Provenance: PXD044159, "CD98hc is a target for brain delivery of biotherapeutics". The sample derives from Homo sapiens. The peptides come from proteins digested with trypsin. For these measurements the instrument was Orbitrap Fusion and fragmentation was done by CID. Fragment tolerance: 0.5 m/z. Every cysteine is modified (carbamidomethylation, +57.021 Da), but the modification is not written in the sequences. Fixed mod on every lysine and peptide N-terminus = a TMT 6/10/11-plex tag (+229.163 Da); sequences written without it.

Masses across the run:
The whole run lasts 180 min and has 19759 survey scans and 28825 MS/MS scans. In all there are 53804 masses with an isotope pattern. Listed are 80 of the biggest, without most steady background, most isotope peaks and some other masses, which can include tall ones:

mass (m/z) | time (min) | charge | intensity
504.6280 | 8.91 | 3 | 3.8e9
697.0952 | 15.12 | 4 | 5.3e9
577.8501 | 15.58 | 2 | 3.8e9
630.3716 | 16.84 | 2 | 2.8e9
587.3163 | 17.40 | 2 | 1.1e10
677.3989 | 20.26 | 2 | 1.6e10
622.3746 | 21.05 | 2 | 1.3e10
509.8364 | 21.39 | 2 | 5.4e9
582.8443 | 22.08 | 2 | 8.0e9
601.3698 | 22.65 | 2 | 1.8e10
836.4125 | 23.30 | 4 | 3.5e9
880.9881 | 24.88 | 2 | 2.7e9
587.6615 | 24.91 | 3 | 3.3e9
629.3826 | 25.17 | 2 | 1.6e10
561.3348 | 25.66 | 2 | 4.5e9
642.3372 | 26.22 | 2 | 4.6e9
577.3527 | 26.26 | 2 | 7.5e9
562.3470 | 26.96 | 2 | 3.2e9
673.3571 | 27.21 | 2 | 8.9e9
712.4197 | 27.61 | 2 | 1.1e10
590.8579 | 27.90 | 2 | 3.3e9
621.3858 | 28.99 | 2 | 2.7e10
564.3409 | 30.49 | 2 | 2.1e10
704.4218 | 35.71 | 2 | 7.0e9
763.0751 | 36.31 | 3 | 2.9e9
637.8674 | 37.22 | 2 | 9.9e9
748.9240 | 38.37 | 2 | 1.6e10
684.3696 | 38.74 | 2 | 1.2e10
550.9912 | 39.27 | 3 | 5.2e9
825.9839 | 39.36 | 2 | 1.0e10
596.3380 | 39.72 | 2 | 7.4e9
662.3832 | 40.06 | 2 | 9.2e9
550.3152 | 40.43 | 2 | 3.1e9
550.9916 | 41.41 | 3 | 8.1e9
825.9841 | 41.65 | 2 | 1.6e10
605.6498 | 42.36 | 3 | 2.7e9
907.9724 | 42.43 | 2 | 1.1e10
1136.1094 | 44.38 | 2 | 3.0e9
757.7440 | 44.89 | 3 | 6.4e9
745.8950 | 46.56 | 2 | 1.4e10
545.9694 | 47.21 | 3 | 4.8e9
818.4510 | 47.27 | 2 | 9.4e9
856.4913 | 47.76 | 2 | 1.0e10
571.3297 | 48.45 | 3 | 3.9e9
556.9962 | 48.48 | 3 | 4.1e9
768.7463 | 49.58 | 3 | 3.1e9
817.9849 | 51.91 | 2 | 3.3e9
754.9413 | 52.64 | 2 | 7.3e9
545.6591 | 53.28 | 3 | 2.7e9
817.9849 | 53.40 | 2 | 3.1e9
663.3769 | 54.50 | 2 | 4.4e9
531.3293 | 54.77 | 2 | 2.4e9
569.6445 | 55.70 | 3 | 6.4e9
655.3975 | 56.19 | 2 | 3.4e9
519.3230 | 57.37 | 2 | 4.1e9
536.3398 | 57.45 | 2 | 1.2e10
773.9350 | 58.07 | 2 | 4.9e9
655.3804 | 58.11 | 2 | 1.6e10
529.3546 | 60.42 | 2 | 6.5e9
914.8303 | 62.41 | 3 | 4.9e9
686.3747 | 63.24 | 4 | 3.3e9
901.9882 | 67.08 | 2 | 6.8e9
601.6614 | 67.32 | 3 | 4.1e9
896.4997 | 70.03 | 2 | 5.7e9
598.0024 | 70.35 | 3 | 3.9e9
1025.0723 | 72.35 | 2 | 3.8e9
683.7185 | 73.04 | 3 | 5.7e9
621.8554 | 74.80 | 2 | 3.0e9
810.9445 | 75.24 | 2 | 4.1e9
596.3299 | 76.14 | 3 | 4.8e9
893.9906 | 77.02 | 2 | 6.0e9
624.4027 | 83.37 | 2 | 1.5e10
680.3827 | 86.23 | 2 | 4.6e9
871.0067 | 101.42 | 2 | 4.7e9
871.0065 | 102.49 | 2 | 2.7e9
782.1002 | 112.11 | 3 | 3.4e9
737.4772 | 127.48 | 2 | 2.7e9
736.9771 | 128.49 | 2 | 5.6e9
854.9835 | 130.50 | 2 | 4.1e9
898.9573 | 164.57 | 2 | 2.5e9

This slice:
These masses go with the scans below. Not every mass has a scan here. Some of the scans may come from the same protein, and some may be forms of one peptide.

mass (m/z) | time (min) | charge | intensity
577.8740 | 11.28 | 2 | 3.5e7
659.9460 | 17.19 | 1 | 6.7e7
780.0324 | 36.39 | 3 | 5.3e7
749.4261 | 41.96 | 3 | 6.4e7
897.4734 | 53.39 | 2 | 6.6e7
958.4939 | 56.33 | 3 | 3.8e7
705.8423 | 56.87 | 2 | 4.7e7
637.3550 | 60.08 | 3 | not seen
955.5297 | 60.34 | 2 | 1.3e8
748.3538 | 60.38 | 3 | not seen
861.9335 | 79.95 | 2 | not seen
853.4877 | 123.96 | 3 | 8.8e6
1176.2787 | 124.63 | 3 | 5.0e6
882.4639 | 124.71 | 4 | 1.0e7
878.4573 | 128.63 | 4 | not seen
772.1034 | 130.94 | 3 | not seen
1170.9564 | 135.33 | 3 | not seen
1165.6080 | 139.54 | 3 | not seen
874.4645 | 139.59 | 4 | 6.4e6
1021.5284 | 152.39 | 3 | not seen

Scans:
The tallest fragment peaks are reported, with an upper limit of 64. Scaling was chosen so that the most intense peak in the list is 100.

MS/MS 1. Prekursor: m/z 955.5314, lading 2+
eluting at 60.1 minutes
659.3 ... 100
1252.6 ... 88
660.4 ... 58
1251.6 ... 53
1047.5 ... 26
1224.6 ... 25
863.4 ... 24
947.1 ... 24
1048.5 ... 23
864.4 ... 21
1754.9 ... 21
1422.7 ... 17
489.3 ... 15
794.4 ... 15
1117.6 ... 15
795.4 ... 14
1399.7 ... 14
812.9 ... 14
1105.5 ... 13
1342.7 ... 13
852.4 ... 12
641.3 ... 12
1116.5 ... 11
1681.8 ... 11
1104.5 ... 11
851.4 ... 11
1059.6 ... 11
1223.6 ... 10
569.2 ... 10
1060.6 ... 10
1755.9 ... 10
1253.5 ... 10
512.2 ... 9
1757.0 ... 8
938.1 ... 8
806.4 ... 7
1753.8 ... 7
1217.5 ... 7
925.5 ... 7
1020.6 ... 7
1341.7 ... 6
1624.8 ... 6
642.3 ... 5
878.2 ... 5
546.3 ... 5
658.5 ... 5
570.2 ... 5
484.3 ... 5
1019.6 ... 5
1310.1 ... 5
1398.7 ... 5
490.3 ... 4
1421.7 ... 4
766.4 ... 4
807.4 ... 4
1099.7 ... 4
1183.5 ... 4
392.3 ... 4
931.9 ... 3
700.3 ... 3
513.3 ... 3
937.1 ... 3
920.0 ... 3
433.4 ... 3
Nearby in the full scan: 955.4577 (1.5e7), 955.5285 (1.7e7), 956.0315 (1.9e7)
Explained peaks:
  484.3 a3
  489.3 y2
  490.3 y2 isotope
  512.2 b3
  513.3 b3 isotope
  546.3 y3
  569.2 b4
  570.2 b4 isotope
  641.3 y4-H2O
  659.3 y4
  766.4 a6
  794.4 b6
  806.4 y5
  807.4 y5 isotope
  812.9 y14++
  851.4 b7
  863.4 y6
  1019.6 a9
  1047.5 b9
  1059.6 y8
  1104.5 b10
  1116.5 y9
  1223.6 a11
  1251.6 b11
  1341.7 y11
  1398.7 y12
  1421.7 b13
Top hit: GPQGPQGPVGFP(+15.99)GP(+15.99)K
Reliability: fairly confident

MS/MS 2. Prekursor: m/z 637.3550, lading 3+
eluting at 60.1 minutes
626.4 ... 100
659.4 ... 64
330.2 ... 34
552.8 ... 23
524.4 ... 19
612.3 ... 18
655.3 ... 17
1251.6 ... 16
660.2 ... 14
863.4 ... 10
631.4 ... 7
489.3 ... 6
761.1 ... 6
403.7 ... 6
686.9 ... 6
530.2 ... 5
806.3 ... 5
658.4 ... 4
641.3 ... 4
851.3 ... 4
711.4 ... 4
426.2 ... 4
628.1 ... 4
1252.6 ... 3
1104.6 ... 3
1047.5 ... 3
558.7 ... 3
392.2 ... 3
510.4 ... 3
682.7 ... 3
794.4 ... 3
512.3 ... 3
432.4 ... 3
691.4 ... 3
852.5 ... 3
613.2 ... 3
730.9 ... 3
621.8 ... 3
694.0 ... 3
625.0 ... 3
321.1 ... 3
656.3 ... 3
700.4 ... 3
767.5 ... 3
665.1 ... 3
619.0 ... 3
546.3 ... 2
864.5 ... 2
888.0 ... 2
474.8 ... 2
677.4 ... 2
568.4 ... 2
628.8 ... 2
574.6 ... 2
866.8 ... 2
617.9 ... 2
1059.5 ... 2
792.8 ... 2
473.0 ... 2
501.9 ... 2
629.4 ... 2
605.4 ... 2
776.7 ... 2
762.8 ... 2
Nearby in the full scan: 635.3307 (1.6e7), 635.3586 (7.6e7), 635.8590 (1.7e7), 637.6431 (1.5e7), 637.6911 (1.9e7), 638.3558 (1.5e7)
Same neutral mass as scan 1, at another charge and at about the same time. The peaks in common include scan 1's b9, b10, b11, y2, y3, y4, y6 and y8.
Explained peaks:
  330.2 y4++
  426.2 b7++
  474.8 b8++
  489.3 y2
  512.3 b3
  524.4 b9++
  530.2 y8++
  546.3 y3
  552.8 b10++
  558.7 y9++
  626.4 b11++
  641.3 y4-H2O
  659.4 y4
  660.2 y4 isotope
  711.4 b13++
  794.4 b6
  851.3 b7
  863.4 y6
  864.5 y6 isotope
  1047.5 b9
  1059.5 y8
  1104.6 b10
  1251.6 b11
  1252.6 b11 isotope
Top hit: GPQGPQGPVGFP(+15.99)GP(+15.99)K
Reliability: fairly confident

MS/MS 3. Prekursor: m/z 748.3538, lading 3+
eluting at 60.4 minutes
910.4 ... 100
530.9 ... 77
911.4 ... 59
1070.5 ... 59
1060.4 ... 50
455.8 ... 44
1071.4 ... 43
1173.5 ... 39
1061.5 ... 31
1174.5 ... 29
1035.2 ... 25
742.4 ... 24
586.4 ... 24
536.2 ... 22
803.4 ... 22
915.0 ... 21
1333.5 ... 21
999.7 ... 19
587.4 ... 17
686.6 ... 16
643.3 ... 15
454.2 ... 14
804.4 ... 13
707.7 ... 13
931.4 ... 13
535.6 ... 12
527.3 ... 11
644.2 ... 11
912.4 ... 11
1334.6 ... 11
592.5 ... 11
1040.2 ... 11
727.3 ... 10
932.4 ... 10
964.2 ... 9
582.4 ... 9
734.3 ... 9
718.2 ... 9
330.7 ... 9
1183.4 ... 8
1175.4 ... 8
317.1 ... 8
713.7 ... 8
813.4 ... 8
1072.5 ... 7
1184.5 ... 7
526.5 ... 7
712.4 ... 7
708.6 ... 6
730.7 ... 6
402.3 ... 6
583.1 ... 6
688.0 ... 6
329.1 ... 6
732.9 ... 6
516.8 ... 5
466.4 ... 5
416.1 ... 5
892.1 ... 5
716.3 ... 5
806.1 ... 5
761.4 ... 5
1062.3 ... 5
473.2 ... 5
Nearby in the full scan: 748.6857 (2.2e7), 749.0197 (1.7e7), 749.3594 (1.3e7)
Explained peaks:
  317.1 y3
  416.1 b1
  454.2 y4
  455.8 y8++
  473.2 b2
  530.9 b7++
  536.2 y9++
  582.4 y5
  586.4 b3
  592.5 y10++
  643.3 b4
  716.3 b10++
  803.4 b5
  804.4 b5 isotope
  813.4 y7
  910.4 y8
  911.4 y8 isotope
  931.4 b6
  964.2 b14++
  999.7 b15++
  1035.2 b16++
  1060.4 b7
  1061.5 b7 isotope
  1070.5 y9
  1071.4 y9 isotope
  1173.5 b8
  1174.5 b8 isotope
  1183.4 y10
  1184.5 y10 isotope
  1333.5 b9
  1334.6 b9 isotope
Top hit: WGLGCQEICPACQHAAR
Reliability: confident

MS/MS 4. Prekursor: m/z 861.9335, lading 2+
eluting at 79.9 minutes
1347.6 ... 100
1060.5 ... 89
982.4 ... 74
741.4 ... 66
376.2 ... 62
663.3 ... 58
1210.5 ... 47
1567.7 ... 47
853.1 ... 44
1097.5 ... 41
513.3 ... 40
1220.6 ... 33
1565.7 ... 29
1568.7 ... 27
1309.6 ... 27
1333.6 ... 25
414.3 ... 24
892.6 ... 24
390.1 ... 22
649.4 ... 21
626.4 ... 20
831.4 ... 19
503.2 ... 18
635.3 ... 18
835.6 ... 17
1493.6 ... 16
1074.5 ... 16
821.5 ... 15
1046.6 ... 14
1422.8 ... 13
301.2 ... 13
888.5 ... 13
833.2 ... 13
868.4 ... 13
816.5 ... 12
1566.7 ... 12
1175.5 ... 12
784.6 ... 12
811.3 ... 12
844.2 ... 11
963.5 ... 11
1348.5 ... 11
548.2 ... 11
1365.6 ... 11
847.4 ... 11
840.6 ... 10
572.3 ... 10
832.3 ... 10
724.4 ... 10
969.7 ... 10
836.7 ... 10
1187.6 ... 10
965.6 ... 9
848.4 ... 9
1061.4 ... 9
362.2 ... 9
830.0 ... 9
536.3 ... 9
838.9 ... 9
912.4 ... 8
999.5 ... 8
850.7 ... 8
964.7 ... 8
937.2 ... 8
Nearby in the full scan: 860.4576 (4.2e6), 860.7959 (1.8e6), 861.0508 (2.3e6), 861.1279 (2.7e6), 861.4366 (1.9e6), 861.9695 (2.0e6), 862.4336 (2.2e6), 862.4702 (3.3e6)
Explained peaks:
  362.2 a1
  376.2 y1
  390.1 b1
  503.2 b2
  548.2 y3
  635.3 a3
  649.4 y4
  663.3 b3
  831.4 b5
  832.3 b5 isotope
  835.6 y5
  836.7 y5 isotope
  853.1 prec-H2O++
  888.5 b6
  892.6 y6
  963.5 y7
  1060.5 y8
  1061.4 y8 isotope
  1074.5 b7
  1175.5 b8
  1220.6 y9
  1333.6 y10
  1347.6 b10
  1348.5 b10 isotope
Top hit: CLCPAGWTGDK
Reliability: fairly confident

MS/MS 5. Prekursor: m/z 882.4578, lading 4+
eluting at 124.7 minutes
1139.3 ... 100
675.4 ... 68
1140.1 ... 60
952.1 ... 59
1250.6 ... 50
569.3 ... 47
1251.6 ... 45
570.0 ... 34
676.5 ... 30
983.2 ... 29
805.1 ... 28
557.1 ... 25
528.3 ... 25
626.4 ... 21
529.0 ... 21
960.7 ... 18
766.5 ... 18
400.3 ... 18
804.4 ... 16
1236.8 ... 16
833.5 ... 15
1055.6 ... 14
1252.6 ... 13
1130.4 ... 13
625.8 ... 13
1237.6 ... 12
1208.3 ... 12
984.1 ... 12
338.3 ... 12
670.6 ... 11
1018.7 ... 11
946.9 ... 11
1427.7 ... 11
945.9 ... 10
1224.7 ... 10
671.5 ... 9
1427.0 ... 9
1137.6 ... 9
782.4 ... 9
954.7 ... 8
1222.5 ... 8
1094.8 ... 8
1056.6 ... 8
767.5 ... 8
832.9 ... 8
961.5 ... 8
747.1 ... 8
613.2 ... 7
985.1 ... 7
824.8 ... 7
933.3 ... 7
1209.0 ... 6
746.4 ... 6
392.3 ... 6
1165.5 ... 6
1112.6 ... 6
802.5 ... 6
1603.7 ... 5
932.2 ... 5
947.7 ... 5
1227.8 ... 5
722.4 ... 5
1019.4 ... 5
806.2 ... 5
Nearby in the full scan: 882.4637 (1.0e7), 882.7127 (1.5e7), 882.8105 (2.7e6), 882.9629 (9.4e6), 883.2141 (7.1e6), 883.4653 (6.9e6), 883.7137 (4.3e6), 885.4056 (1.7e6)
Explained peaks:
  400.3 b2
  528.3 y3-H2O or y8++
  557.1 y9++
  569.3 b10++
  625.8 b11++
  746.4 b14++
  766.5 b6
  767.5 b6 isotope
  804.4 y14++
  832.9 y15++
  932.2 b18++
  954.7 y17++
  960.7 b19++
  983.2 y18++
  1018.7 y19++
  1055.6 y8
  1056.6 y8 isotope
  1112.6 y9
  1137.6 b10
  1139.3 y22++
  1208.3 b24++
  1227.8 b25-H2O++
  1236.8 b25++
  1250.6 b11
  1251.6 b11 isotope
Top hit: GIP(+15.99)GPVGEQGLP(+15.99)GAAGQDGPP(+15.99)GPMGP(+15.99)P(+15.99)GLP(+15.99)GLK
Reliability: doubtful

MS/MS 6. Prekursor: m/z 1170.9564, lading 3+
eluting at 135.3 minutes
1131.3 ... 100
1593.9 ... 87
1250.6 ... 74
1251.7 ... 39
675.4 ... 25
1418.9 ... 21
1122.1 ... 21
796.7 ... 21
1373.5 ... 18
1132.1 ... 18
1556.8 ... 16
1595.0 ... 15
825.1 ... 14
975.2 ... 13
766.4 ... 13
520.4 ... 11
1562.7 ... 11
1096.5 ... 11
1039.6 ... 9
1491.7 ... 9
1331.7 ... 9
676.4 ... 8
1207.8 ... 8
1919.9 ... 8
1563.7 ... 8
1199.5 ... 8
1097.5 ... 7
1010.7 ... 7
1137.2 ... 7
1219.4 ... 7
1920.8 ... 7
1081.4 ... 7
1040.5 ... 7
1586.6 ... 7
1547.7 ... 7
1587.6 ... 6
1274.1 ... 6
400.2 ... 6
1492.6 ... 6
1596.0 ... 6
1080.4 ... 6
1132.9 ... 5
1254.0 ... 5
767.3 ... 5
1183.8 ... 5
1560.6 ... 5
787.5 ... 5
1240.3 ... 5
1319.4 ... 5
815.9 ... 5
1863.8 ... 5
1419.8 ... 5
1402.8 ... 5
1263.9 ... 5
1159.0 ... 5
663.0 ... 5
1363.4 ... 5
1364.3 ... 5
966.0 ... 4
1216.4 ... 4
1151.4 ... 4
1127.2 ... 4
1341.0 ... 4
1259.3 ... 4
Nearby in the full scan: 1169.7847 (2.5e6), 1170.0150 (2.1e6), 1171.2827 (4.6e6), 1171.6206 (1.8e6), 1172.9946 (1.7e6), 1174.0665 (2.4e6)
Explained peaks:
  400.2 b2
  520.4 y8++
  663.0 y11++
  766.4 b6
  767.3 b6 isotope
  796.7 y14++
  825.1 y15++
  966.0 y18-H2O++
  975.2 y18++
  1010.7 y19++
  1039.6 y8
  1040.5 y8 isotope
  1080.4 b9
  1096.5 y9
  1097.5 y9 isotope
  1122.1 y22-H2O++
  1131.3 y22++
  1207.8 y24-NH3++ or b24++
  1250.6 b11
  1251.7 b11 isotope
  1373.5 y27++
  1491.7 b14
  1492.6 b14 isotope
  1556.8 y31++
  1562.7 b15
  1563.7 b15 isotope
  1919.9 b19
  1920.8 b19 isotope
Top hit: GIP(+15.99)GPVGEQGLP(+15.99)GAAGQDGPP(+15.99)GPMGPP(+15.99)GLP(+15.99)GLK
Reliability: doubtful

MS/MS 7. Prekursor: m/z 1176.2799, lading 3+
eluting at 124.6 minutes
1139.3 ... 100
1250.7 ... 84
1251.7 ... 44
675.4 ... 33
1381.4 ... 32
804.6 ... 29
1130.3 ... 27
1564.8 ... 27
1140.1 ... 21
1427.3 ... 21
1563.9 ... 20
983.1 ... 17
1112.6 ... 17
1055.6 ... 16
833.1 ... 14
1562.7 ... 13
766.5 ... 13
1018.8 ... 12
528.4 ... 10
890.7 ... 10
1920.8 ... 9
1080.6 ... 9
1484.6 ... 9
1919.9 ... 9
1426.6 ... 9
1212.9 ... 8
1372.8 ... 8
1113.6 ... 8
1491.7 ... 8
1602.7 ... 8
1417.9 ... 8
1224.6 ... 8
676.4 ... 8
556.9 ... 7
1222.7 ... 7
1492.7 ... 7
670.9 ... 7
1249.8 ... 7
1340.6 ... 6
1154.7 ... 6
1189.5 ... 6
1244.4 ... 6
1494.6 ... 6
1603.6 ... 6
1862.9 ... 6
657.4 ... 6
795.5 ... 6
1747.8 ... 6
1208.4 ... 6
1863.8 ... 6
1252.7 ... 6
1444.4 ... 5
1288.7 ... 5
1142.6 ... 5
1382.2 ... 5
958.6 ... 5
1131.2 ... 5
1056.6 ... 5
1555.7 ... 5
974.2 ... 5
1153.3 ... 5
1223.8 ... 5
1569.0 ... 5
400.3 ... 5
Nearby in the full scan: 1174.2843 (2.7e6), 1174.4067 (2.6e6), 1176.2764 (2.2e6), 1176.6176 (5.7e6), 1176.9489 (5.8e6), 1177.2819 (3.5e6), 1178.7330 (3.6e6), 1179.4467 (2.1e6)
Explained peaks:
  400.3 b2
  528.4 y8++ or y3-H2O
  556.9 y9++
  670.9 y11++
  766.5 b6
  795.5 a7
  804.6 y14++
  833.1 y15++
  890.7 y16++
  974.2 y18-H2O++
  983.1 y18++
  1018.8 y19++
  1055.6 y8
  1080.6 b9
  1112.6 y9
  1113.6 y9 isotope
  1130.3 y22-H2O++
  1139.3 y22++
  1142.6 b23++
  1222.7 a11
  1224.6 y24++
  1250.7 b11
  1251.7 b11 isotope
  1381.4 y27++
  1562.7 b15
  1564.8 y31++
  1747.8 b17
  1862.9 b18
  1863.8 b18 isotope
  1919.9 b19
  1920.8 b19 isotope
Top hit: GIP(+15.99)GPVGEQGLP(+15.99)GAAGQDGPP(+15.99)GPMGP(+15.99)P(+15.99)GLP(+15.99)GLK
Reliability: doubtful

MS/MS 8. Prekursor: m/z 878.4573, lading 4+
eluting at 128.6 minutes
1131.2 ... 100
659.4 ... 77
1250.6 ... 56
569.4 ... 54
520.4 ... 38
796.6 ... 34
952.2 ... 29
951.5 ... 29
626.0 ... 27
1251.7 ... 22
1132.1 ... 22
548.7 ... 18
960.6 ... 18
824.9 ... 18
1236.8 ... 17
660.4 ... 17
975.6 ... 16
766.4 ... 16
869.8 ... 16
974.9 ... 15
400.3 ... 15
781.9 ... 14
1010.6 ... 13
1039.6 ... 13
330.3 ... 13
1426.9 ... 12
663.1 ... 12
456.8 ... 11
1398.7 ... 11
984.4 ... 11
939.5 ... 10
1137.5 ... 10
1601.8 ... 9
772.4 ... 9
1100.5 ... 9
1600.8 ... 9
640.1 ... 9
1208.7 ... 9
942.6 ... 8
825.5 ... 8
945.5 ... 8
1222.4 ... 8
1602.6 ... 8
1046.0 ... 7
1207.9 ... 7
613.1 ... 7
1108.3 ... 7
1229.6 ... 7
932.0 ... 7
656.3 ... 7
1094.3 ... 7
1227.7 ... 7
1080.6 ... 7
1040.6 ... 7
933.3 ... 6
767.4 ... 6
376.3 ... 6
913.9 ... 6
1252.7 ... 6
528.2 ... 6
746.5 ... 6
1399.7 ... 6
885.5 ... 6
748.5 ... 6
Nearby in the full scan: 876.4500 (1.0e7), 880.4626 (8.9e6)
Explained peaks:
  330.3 y4++
  376.3 y1
  400.3 b2
  520.4 y8++
  528.2 y3-H2O
  548.7 y9++
  569.4 b10++
  626.0 b11++
  659.4 y4
  660.4 y4 isotope
  663.1 y11++
  766.4 b6
  767.4 b6 isotope
  772.4 y5
  781.9 b15++
  796.6 y14++
  932.0 b18++
  942.6 y7
  951.5 b19-H2O++
  960.6 b19++
  974.9 y18++
  1010.6 y19++
  1039.6 y8
  1040.6 y8 isotope
  1046.0 y20++
  1080.6 b9
  1094.3 b22++
  1131.2 y22++
  1137.5 b10
  1227.7 y10
  1236.8 b25++
  1250.6 b11
  1251.7 b11 isotope
  1426.9 b29++
Top hit: GIP(+15.99)GPVGEQGLP(+15.99)GAAGQDGPP(+15.99)GPMGPP(+15.99)GLP(+15.99)GLK
Reliability: doubtful

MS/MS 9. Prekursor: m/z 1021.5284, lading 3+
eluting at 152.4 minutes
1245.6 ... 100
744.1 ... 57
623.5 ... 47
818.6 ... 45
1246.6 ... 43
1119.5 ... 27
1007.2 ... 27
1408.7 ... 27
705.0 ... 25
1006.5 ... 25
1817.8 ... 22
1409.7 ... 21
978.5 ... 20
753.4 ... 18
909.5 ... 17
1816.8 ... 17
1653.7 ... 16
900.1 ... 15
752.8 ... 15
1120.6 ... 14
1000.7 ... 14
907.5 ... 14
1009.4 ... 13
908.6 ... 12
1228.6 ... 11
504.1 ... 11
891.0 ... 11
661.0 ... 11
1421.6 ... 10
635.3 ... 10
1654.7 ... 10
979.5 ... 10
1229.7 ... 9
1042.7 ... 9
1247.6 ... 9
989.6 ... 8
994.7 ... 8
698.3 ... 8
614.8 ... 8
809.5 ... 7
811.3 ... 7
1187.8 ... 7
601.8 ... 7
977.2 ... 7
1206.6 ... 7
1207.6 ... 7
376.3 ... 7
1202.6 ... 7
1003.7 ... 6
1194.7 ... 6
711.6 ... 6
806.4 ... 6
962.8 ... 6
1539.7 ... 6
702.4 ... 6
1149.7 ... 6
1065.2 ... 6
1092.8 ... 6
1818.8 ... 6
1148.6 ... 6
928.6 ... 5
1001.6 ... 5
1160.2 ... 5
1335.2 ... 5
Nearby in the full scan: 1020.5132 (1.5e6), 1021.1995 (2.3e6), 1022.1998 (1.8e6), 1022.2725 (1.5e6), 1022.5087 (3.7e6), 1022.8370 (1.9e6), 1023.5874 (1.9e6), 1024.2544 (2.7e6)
Explained peaks:
  376.3 y1
  504.1 y2
  635.3 y3
  661.0 b11++
  753.4 y19+++
  806.4 b5
  907.5 b6
  989.6 b7-NH3
  1006.5 b7
  1119.5 b8
  1120.6 b8 isotope
  1206.6 b9
  1245.6 b10-H2O
  1246.6 b10-H2O isotope
  1335.2 b23-H2O++
Top hit: DLYANTVLSGGSTM(+15.99)YPGIADRMQK
Reliability: fairly confident

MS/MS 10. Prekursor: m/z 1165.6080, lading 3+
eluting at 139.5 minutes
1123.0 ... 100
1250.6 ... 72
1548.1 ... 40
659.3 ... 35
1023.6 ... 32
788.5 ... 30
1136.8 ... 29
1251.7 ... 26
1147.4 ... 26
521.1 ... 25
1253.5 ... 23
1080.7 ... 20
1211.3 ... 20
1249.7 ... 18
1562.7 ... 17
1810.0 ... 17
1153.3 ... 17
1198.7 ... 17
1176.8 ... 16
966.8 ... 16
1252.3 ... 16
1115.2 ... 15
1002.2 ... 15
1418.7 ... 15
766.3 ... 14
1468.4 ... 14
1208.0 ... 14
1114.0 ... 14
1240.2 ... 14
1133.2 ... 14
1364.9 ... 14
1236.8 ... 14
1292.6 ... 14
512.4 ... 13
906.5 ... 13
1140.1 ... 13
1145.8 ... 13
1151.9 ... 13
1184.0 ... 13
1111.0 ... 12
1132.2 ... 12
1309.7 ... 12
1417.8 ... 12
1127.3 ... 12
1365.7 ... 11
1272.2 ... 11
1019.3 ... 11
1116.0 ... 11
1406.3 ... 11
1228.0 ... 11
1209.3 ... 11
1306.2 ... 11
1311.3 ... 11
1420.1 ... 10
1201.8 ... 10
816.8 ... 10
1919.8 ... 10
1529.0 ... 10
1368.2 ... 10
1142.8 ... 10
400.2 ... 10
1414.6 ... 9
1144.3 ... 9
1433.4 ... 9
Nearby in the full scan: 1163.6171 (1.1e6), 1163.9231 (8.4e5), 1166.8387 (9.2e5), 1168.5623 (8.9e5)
Explained peaks:
  400.2 b2
  512.4 y8++
  659.3 y4
  766.3 b6
  788.5 y14++
  966.8 y18++
  1023.6 y8
  1080.7 y9 or b9
  1123.0 y22++
  1142.8 b23++
  1208.0 b24++ or y24++
  1236.8 b25++
  1250.6 b11
  1251.7 b11 isotope
  1272.2 y25++
  1364.9 y27++
  1414.6 y28++
  1418.7 b29++
  1548.1 y31++
  1562.7 b15
  1919.8 b19
Top hit: GIP(+15.99)GPVGEQGLP(+15.99)GAAGQDGPP(+15.99)GPMGPPGLP(+15.99)GLK
Reliability: doubtful

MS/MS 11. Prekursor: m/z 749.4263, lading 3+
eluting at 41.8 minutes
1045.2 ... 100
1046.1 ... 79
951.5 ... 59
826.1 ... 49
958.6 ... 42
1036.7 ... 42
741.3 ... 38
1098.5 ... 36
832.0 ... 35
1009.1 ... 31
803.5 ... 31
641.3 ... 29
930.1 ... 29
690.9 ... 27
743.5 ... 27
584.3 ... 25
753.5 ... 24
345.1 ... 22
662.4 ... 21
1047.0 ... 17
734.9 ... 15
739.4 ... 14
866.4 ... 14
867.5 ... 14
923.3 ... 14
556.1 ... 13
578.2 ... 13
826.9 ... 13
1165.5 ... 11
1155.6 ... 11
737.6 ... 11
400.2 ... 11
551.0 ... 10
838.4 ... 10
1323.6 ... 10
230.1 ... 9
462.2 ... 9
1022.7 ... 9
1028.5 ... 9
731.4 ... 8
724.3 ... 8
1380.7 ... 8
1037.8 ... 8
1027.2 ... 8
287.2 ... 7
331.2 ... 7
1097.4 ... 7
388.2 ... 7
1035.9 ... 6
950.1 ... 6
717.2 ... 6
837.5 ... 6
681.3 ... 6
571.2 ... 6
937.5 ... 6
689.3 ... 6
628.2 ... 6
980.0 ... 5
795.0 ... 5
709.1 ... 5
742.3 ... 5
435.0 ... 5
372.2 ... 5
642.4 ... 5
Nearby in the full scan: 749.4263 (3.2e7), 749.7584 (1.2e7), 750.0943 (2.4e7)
Explained peaks:
  331.2 b1
  345.1 y3
  388.2 b2
  462.2 b8++
  571.2 y5
  578.2 y9++
  584.3 b4
  628.2 y6
  641.3 b5
  642.4 b5 isotope
  662.4 y11++
  690.9 y12++
  724.3 y7-NH3
  741.3 y7
  742.3 y7 isotope
  743.5 prec-H2O+++
  753.5 b12++
  803.5 y14++
  832.0 y15++
  838.4 b14++ or a7
  866.4 b7
  923.3 b8
  930.1 y17++
  951.5 b16++
  958.6 y18++
  980.0 b17++
  1036.7 b18++
  1098.5 y8
  1155.6 y9
  1323.6 y11
  1380.7 y12
Top hit: TGPVGPQGPAGKP(+15.99)GPEGLR
Reliability: fairly confident

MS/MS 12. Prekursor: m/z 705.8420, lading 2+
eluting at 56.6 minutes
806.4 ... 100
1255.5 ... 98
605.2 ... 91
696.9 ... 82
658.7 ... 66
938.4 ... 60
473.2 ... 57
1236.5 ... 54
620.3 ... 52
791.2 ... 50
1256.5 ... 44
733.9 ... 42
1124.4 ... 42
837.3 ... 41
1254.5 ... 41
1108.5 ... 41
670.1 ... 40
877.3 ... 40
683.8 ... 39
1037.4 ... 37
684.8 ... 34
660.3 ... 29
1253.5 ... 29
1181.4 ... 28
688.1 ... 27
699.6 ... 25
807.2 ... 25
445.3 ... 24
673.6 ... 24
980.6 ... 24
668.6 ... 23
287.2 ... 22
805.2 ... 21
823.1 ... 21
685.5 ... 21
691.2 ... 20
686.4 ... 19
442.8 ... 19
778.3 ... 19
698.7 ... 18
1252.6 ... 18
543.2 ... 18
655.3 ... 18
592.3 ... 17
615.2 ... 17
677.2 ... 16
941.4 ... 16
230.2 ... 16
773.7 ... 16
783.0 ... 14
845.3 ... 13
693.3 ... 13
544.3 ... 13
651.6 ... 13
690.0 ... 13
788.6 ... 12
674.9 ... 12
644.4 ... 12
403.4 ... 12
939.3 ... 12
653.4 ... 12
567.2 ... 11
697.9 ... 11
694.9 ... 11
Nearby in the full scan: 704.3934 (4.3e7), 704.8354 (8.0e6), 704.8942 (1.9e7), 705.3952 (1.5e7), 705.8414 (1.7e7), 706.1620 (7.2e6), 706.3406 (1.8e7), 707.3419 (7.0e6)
Explained peaks:
  287.2 b1
  445.3 a2
  473.2 b2
  592.3 a3
  605.2 y5
  620.3 b3
  677.2 b4
  696.9 prec-H2O++
  778.3 a5
  791.2 y7
  806.4 b5
  807.2 b5 isotope
  877.3 b6
  938.4 y8
  939.3 y8 isotope
  1037.4 b7
  1108.5 b8
  1124.4 y9
  1236.5 b9
Top hit: GWFGEACAQR
Reliability: confident

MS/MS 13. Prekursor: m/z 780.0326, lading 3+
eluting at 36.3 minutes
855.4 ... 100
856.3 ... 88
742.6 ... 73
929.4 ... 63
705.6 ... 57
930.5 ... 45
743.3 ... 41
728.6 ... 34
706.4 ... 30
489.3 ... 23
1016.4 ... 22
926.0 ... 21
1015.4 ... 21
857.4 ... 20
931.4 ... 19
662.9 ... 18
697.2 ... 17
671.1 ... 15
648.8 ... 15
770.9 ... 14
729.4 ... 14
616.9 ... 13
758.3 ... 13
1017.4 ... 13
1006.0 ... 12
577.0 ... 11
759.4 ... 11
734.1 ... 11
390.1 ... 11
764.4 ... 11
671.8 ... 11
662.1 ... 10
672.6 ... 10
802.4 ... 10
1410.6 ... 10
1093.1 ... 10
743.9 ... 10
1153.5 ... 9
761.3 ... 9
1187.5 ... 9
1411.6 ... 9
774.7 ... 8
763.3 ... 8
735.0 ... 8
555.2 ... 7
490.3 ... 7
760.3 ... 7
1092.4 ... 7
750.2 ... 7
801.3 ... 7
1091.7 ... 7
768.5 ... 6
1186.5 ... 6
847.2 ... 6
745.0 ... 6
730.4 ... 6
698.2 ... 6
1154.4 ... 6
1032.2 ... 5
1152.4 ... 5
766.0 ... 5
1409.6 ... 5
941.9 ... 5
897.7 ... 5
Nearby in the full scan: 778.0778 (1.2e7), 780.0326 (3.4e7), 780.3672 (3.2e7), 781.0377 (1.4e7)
Explained peaks:
  390.1 b1
  489.3 b2
  490.3 b2 isotope
  577.0 y10++
  662.1 b10++
  705.6 y12++
  730.4 b5
  742.6 b11++
  758.3 y7
  801.3 b6
  855.4 y8
  929.4 b7
  930.5 b7 isotope
  941.9 b15++
  1015.4 y9
  1152.4 y10
  1186.5 b9
  1409.6 y12
Top hit: CVPGSAQPCHCPPGFQGPR
Reliability: confident

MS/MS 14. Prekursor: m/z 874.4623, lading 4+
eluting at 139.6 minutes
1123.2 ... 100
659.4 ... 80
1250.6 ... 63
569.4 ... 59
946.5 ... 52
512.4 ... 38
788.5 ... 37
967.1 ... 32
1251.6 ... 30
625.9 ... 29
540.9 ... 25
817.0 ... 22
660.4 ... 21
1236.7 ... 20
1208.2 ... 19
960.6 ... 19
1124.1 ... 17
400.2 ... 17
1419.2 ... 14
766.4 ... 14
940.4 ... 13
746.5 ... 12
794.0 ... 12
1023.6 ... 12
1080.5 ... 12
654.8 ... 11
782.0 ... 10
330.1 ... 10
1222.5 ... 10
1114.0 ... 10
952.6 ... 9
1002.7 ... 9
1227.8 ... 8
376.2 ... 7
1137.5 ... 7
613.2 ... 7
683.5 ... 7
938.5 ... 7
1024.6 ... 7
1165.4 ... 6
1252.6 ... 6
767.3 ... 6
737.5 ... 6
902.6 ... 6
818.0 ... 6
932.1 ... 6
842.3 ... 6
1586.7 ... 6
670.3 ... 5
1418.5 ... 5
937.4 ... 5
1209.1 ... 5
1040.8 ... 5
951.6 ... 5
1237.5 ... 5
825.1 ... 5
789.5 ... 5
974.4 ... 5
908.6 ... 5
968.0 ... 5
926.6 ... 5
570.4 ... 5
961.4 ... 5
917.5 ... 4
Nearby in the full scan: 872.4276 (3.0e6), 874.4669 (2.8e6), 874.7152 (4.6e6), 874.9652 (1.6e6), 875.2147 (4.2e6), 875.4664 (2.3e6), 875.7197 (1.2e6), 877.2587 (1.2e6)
Explained peaks:
  330.1 y4++
  376.2 y1
  400.2 b2
  512.4 y8++
  540.9 y9++ or b9++
  569.4 b10++
  625.9 b11++
  654.8 y11++
  659.4 y4
  660.4 y4 isotope
  683.5 y12++
  746.5 b14++
  766.4 b6
  767.3 b6 isotope
  782.0 b15++
  788.5 y14++
  817.0 y15++
  908.6 y7-H2O
  926.6 y7
  932.1 b18++
  938.5 y17++
  951.6 b19-H2O++
  952.6 b8
  960.6 b19++
  967.1 y18++
  1002.7 y19++
  1023.6 y8
  1024.6 y8 isotope
  1080.5 b9 or y9
  1114.0 y22-H2O++
  1123.2 y22++
  1137.5 b10
  1208.2 y24++ or b24++
  1236.7 b25++
  1250.6 b11
  1251.6 b11 isotope
Top hit: GIP(+15.99)GPVGEQGLP(+15.99)GAAGQDGPP(+15.99)GPMGPPGLP(+15.99)GLK
Reliability: leaning

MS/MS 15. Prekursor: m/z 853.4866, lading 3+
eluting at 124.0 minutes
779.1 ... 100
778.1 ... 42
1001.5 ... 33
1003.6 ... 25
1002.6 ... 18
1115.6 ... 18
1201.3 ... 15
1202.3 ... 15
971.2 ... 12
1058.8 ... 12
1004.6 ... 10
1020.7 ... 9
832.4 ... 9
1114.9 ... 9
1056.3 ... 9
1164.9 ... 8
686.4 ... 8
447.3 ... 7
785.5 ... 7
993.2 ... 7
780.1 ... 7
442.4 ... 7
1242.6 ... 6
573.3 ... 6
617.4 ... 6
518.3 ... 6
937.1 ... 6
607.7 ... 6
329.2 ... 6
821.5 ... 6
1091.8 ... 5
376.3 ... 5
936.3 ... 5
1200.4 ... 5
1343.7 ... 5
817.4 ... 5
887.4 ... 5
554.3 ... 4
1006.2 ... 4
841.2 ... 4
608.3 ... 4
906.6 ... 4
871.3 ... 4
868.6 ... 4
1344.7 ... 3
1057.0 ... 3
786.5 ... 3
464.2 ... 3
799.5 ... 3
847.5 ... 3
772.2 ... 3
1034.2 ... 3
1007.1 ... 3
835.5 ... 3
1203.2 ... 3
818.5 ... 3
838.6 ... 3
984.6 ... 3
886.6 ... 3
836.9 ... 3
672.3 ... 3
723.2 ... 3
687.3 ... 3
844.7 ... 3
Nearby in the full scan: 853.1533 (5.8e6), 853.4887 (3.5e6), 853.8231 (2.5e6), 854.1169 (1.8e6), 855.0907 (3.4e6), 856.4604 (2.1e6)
Explained peaks:
  329.2 b1
  376.3 y1
  442.4 b2
  447.3 y2
  518.3 y3
  573.3 b3
  617.4 y4
  672.3 y11++
  686.4 b4
  687.3 b4 isotope
  778.1 b12++
  779.1 y13++
  785.5 b5
  786.5 b5 isotope
  799.5 y6-H2O
  817.4 y6
  818.5 y6 isotope
  821.5 b13++
  868.6 b6-H2O
  886.6 b6
  906.6 b15++
  971.2 b16++
  993.2 y17++
  1001.5 b7
  1002.6 b7 isotope
  1003.6 y8
  1004.6 y8 isotope
  1020.7 b17++
  1056.3 b18++
  1058.8 y18++
  1091.8 b19++
  1114.9 y19++
  1343.7 y11
  1344.7 y11 isotope
Top hit: VIMIVTDGRPQDSVAEVAAK at M+1
Reliability: fairly confident

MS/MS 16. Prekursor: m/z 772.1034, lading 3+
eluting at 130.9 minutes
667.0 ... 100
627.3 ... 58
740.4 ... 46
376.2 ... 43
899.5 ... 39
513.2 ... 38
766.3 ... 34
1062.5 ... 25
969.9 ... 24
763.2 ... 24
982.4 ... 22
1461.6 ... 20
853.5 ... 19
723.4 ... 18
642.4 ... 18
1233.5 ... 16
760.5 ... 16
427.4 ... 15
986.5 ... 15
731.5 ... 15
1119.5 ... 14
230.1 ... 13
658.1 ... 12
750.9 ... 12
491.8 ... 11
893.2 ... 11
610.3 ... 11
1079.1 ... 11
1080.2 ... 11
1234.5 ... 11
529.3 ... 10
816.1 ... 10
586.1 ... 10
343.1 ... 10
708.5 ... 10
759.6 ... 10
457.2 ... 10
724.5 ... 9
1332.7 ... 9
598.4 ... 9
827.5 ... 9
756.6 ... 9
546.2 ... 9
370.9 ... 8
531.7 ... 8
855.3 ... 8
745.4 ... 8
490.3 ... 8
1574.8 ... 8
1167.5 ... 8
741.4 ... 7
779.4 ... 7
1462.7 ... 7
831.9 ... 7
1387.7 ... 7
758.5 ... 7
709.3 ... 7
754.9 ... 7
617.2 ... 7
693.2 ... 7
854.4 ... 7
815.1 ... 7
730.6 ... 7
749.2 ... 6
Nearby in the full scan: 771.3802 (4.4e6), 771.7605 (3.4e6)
Explained peaks:
  343.1 b1
  370.9 y4++
  376.2 y1
  427.4 y5++
  491.8 y6++
  513.2 y2
  529.3 b2
  531.7 b6++
  598.4 y8++
  610.3 y3-NH3
  617.2 b8++
  627.3 y3
  642.4 b3
  658.1 y14+++ or b9-H2O++
  667.0 b9++
  708.5 y10++
  723.4 y4-NH3
  724.5 y4-NH3 isotope
  731.5 b10++
  740.4 y4
  741.4 y4 isotope
  766.3 prec-H2O+++
  853.5 y5
  854.4 y5 isotope
  899.5 b5
  969.9 b14++
  982.4 y6
  986.5 y14++
  1062.5 b6
  1119.5 b7
  1233.5 b8
  1234.5 b8 isotope
  1332.7 b9
  1461.6 b10
  1462.7 b10 isotope
  1574.8 b11
Top hit: LWIEQYGNVEIINHK
Reliability: confident

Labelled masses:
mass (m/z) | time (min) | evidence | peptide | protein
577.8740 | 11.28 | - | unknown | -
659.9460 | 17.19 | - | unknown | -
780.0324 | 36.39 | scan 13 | CVPGSAQPCHCPPGFQGPR | MEGF6
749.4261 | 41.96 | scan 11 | TGPVGPQGPAGKP(+15.99)GPEGLR | COL11A1
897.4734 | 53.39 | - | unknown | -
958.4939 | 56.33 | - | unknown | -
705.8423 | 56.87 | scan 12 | GWFGEACAQR | MEGF6
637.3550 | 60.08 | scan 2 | GPQGPQGPVGFP(+15.99)GP(+15.99)K | COL11A1
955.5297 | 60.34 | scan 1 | GPQGPQGPVGFP(+15.99)GP(+15.99)K | COL11A1
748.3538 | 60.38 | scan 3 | WGLGCQEICPACQHAAR | MEGF6
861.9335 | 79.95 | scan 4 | CLCPAGWTGDK | MEGF6
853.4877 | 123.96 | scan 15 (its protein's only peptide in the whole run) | VIMIVTDGRPQDSVAEVAAK at M+1 | MATN2 (rests on one peptide)
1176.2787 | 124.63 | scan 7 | GIP(+15.99)GPVGEQGLP(+15.99)GAAGQDGPP(+15.99)GPMGP(+15.99)P(+15.99)GLP(+15.99)GLK (only a guess) | COL11A1, if the peptide is right
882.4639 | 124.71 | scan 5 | GIP(+15.99)GPVGEQGLP(+15.99)GAAGQDGPP(+15.99)GPMGP(+15.99)P(+15.99)GLP(+15.99)GLK (only a guess) | COL11A1, if the peptide is right
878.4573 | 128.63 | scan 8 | GIP(+15.99)GPVGEQGLP(+15.99)GAAGQDGPP(+15.99)GPMGPP(+15.99)GLP(+15.99)GLK (only a guess) | COL11A1, if the peptide is right
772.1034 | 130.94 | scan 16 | LWIEQYGNVEIINHK | OSBPL1A
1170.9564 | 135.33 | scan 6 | GIP(+15.99)GPVGEQGLP(+15.99)GAAGQDGPP(+15.99)GPMGPP(+15.99)GLP(+15.99)GLK (only a guess) | COL11A1, if the peptide is right
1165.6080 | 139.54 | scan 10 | GIP(+15.99)GPVGEQGLP(+15.99)GAAGQDGPP(+15.99)GPMGPPGLP(+15.99)GLK (only a guess) | COL11A1, if the peptide is right
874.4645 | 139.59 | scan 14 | GIP(+15.99)GPVGEQGLP(+15.99)GAAGQDGPP(+15.99)GPMGPPGLP(+15.99)GLK (uncertain) | COL11A1, if the peptide is right
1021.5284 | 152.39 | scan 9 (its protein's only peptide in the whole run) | DLYANTVLSGGSTM(+15.99)YPGIADRMQK | ACTBL2 (rests on one peptide)

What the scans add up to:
- Scans 1, 2 and 11: 2 peptides of Collagen alpha-1(XI) chain (COL11A1, P12107). These scans cover residues 919-933 and 1392-1410 of its 1806 residues. Scans 5, 6, 7, 8, 10 and 14 may belong here too.
- Scans 3, 4, 12 and 13: 4 peptides of Multiple epidermal growth factor-like domains protein 6 (MEGF6, O75095). These scans cover residues 139-157, 778-794, 1104-1114 and 1122-1131 of its 1541 residues.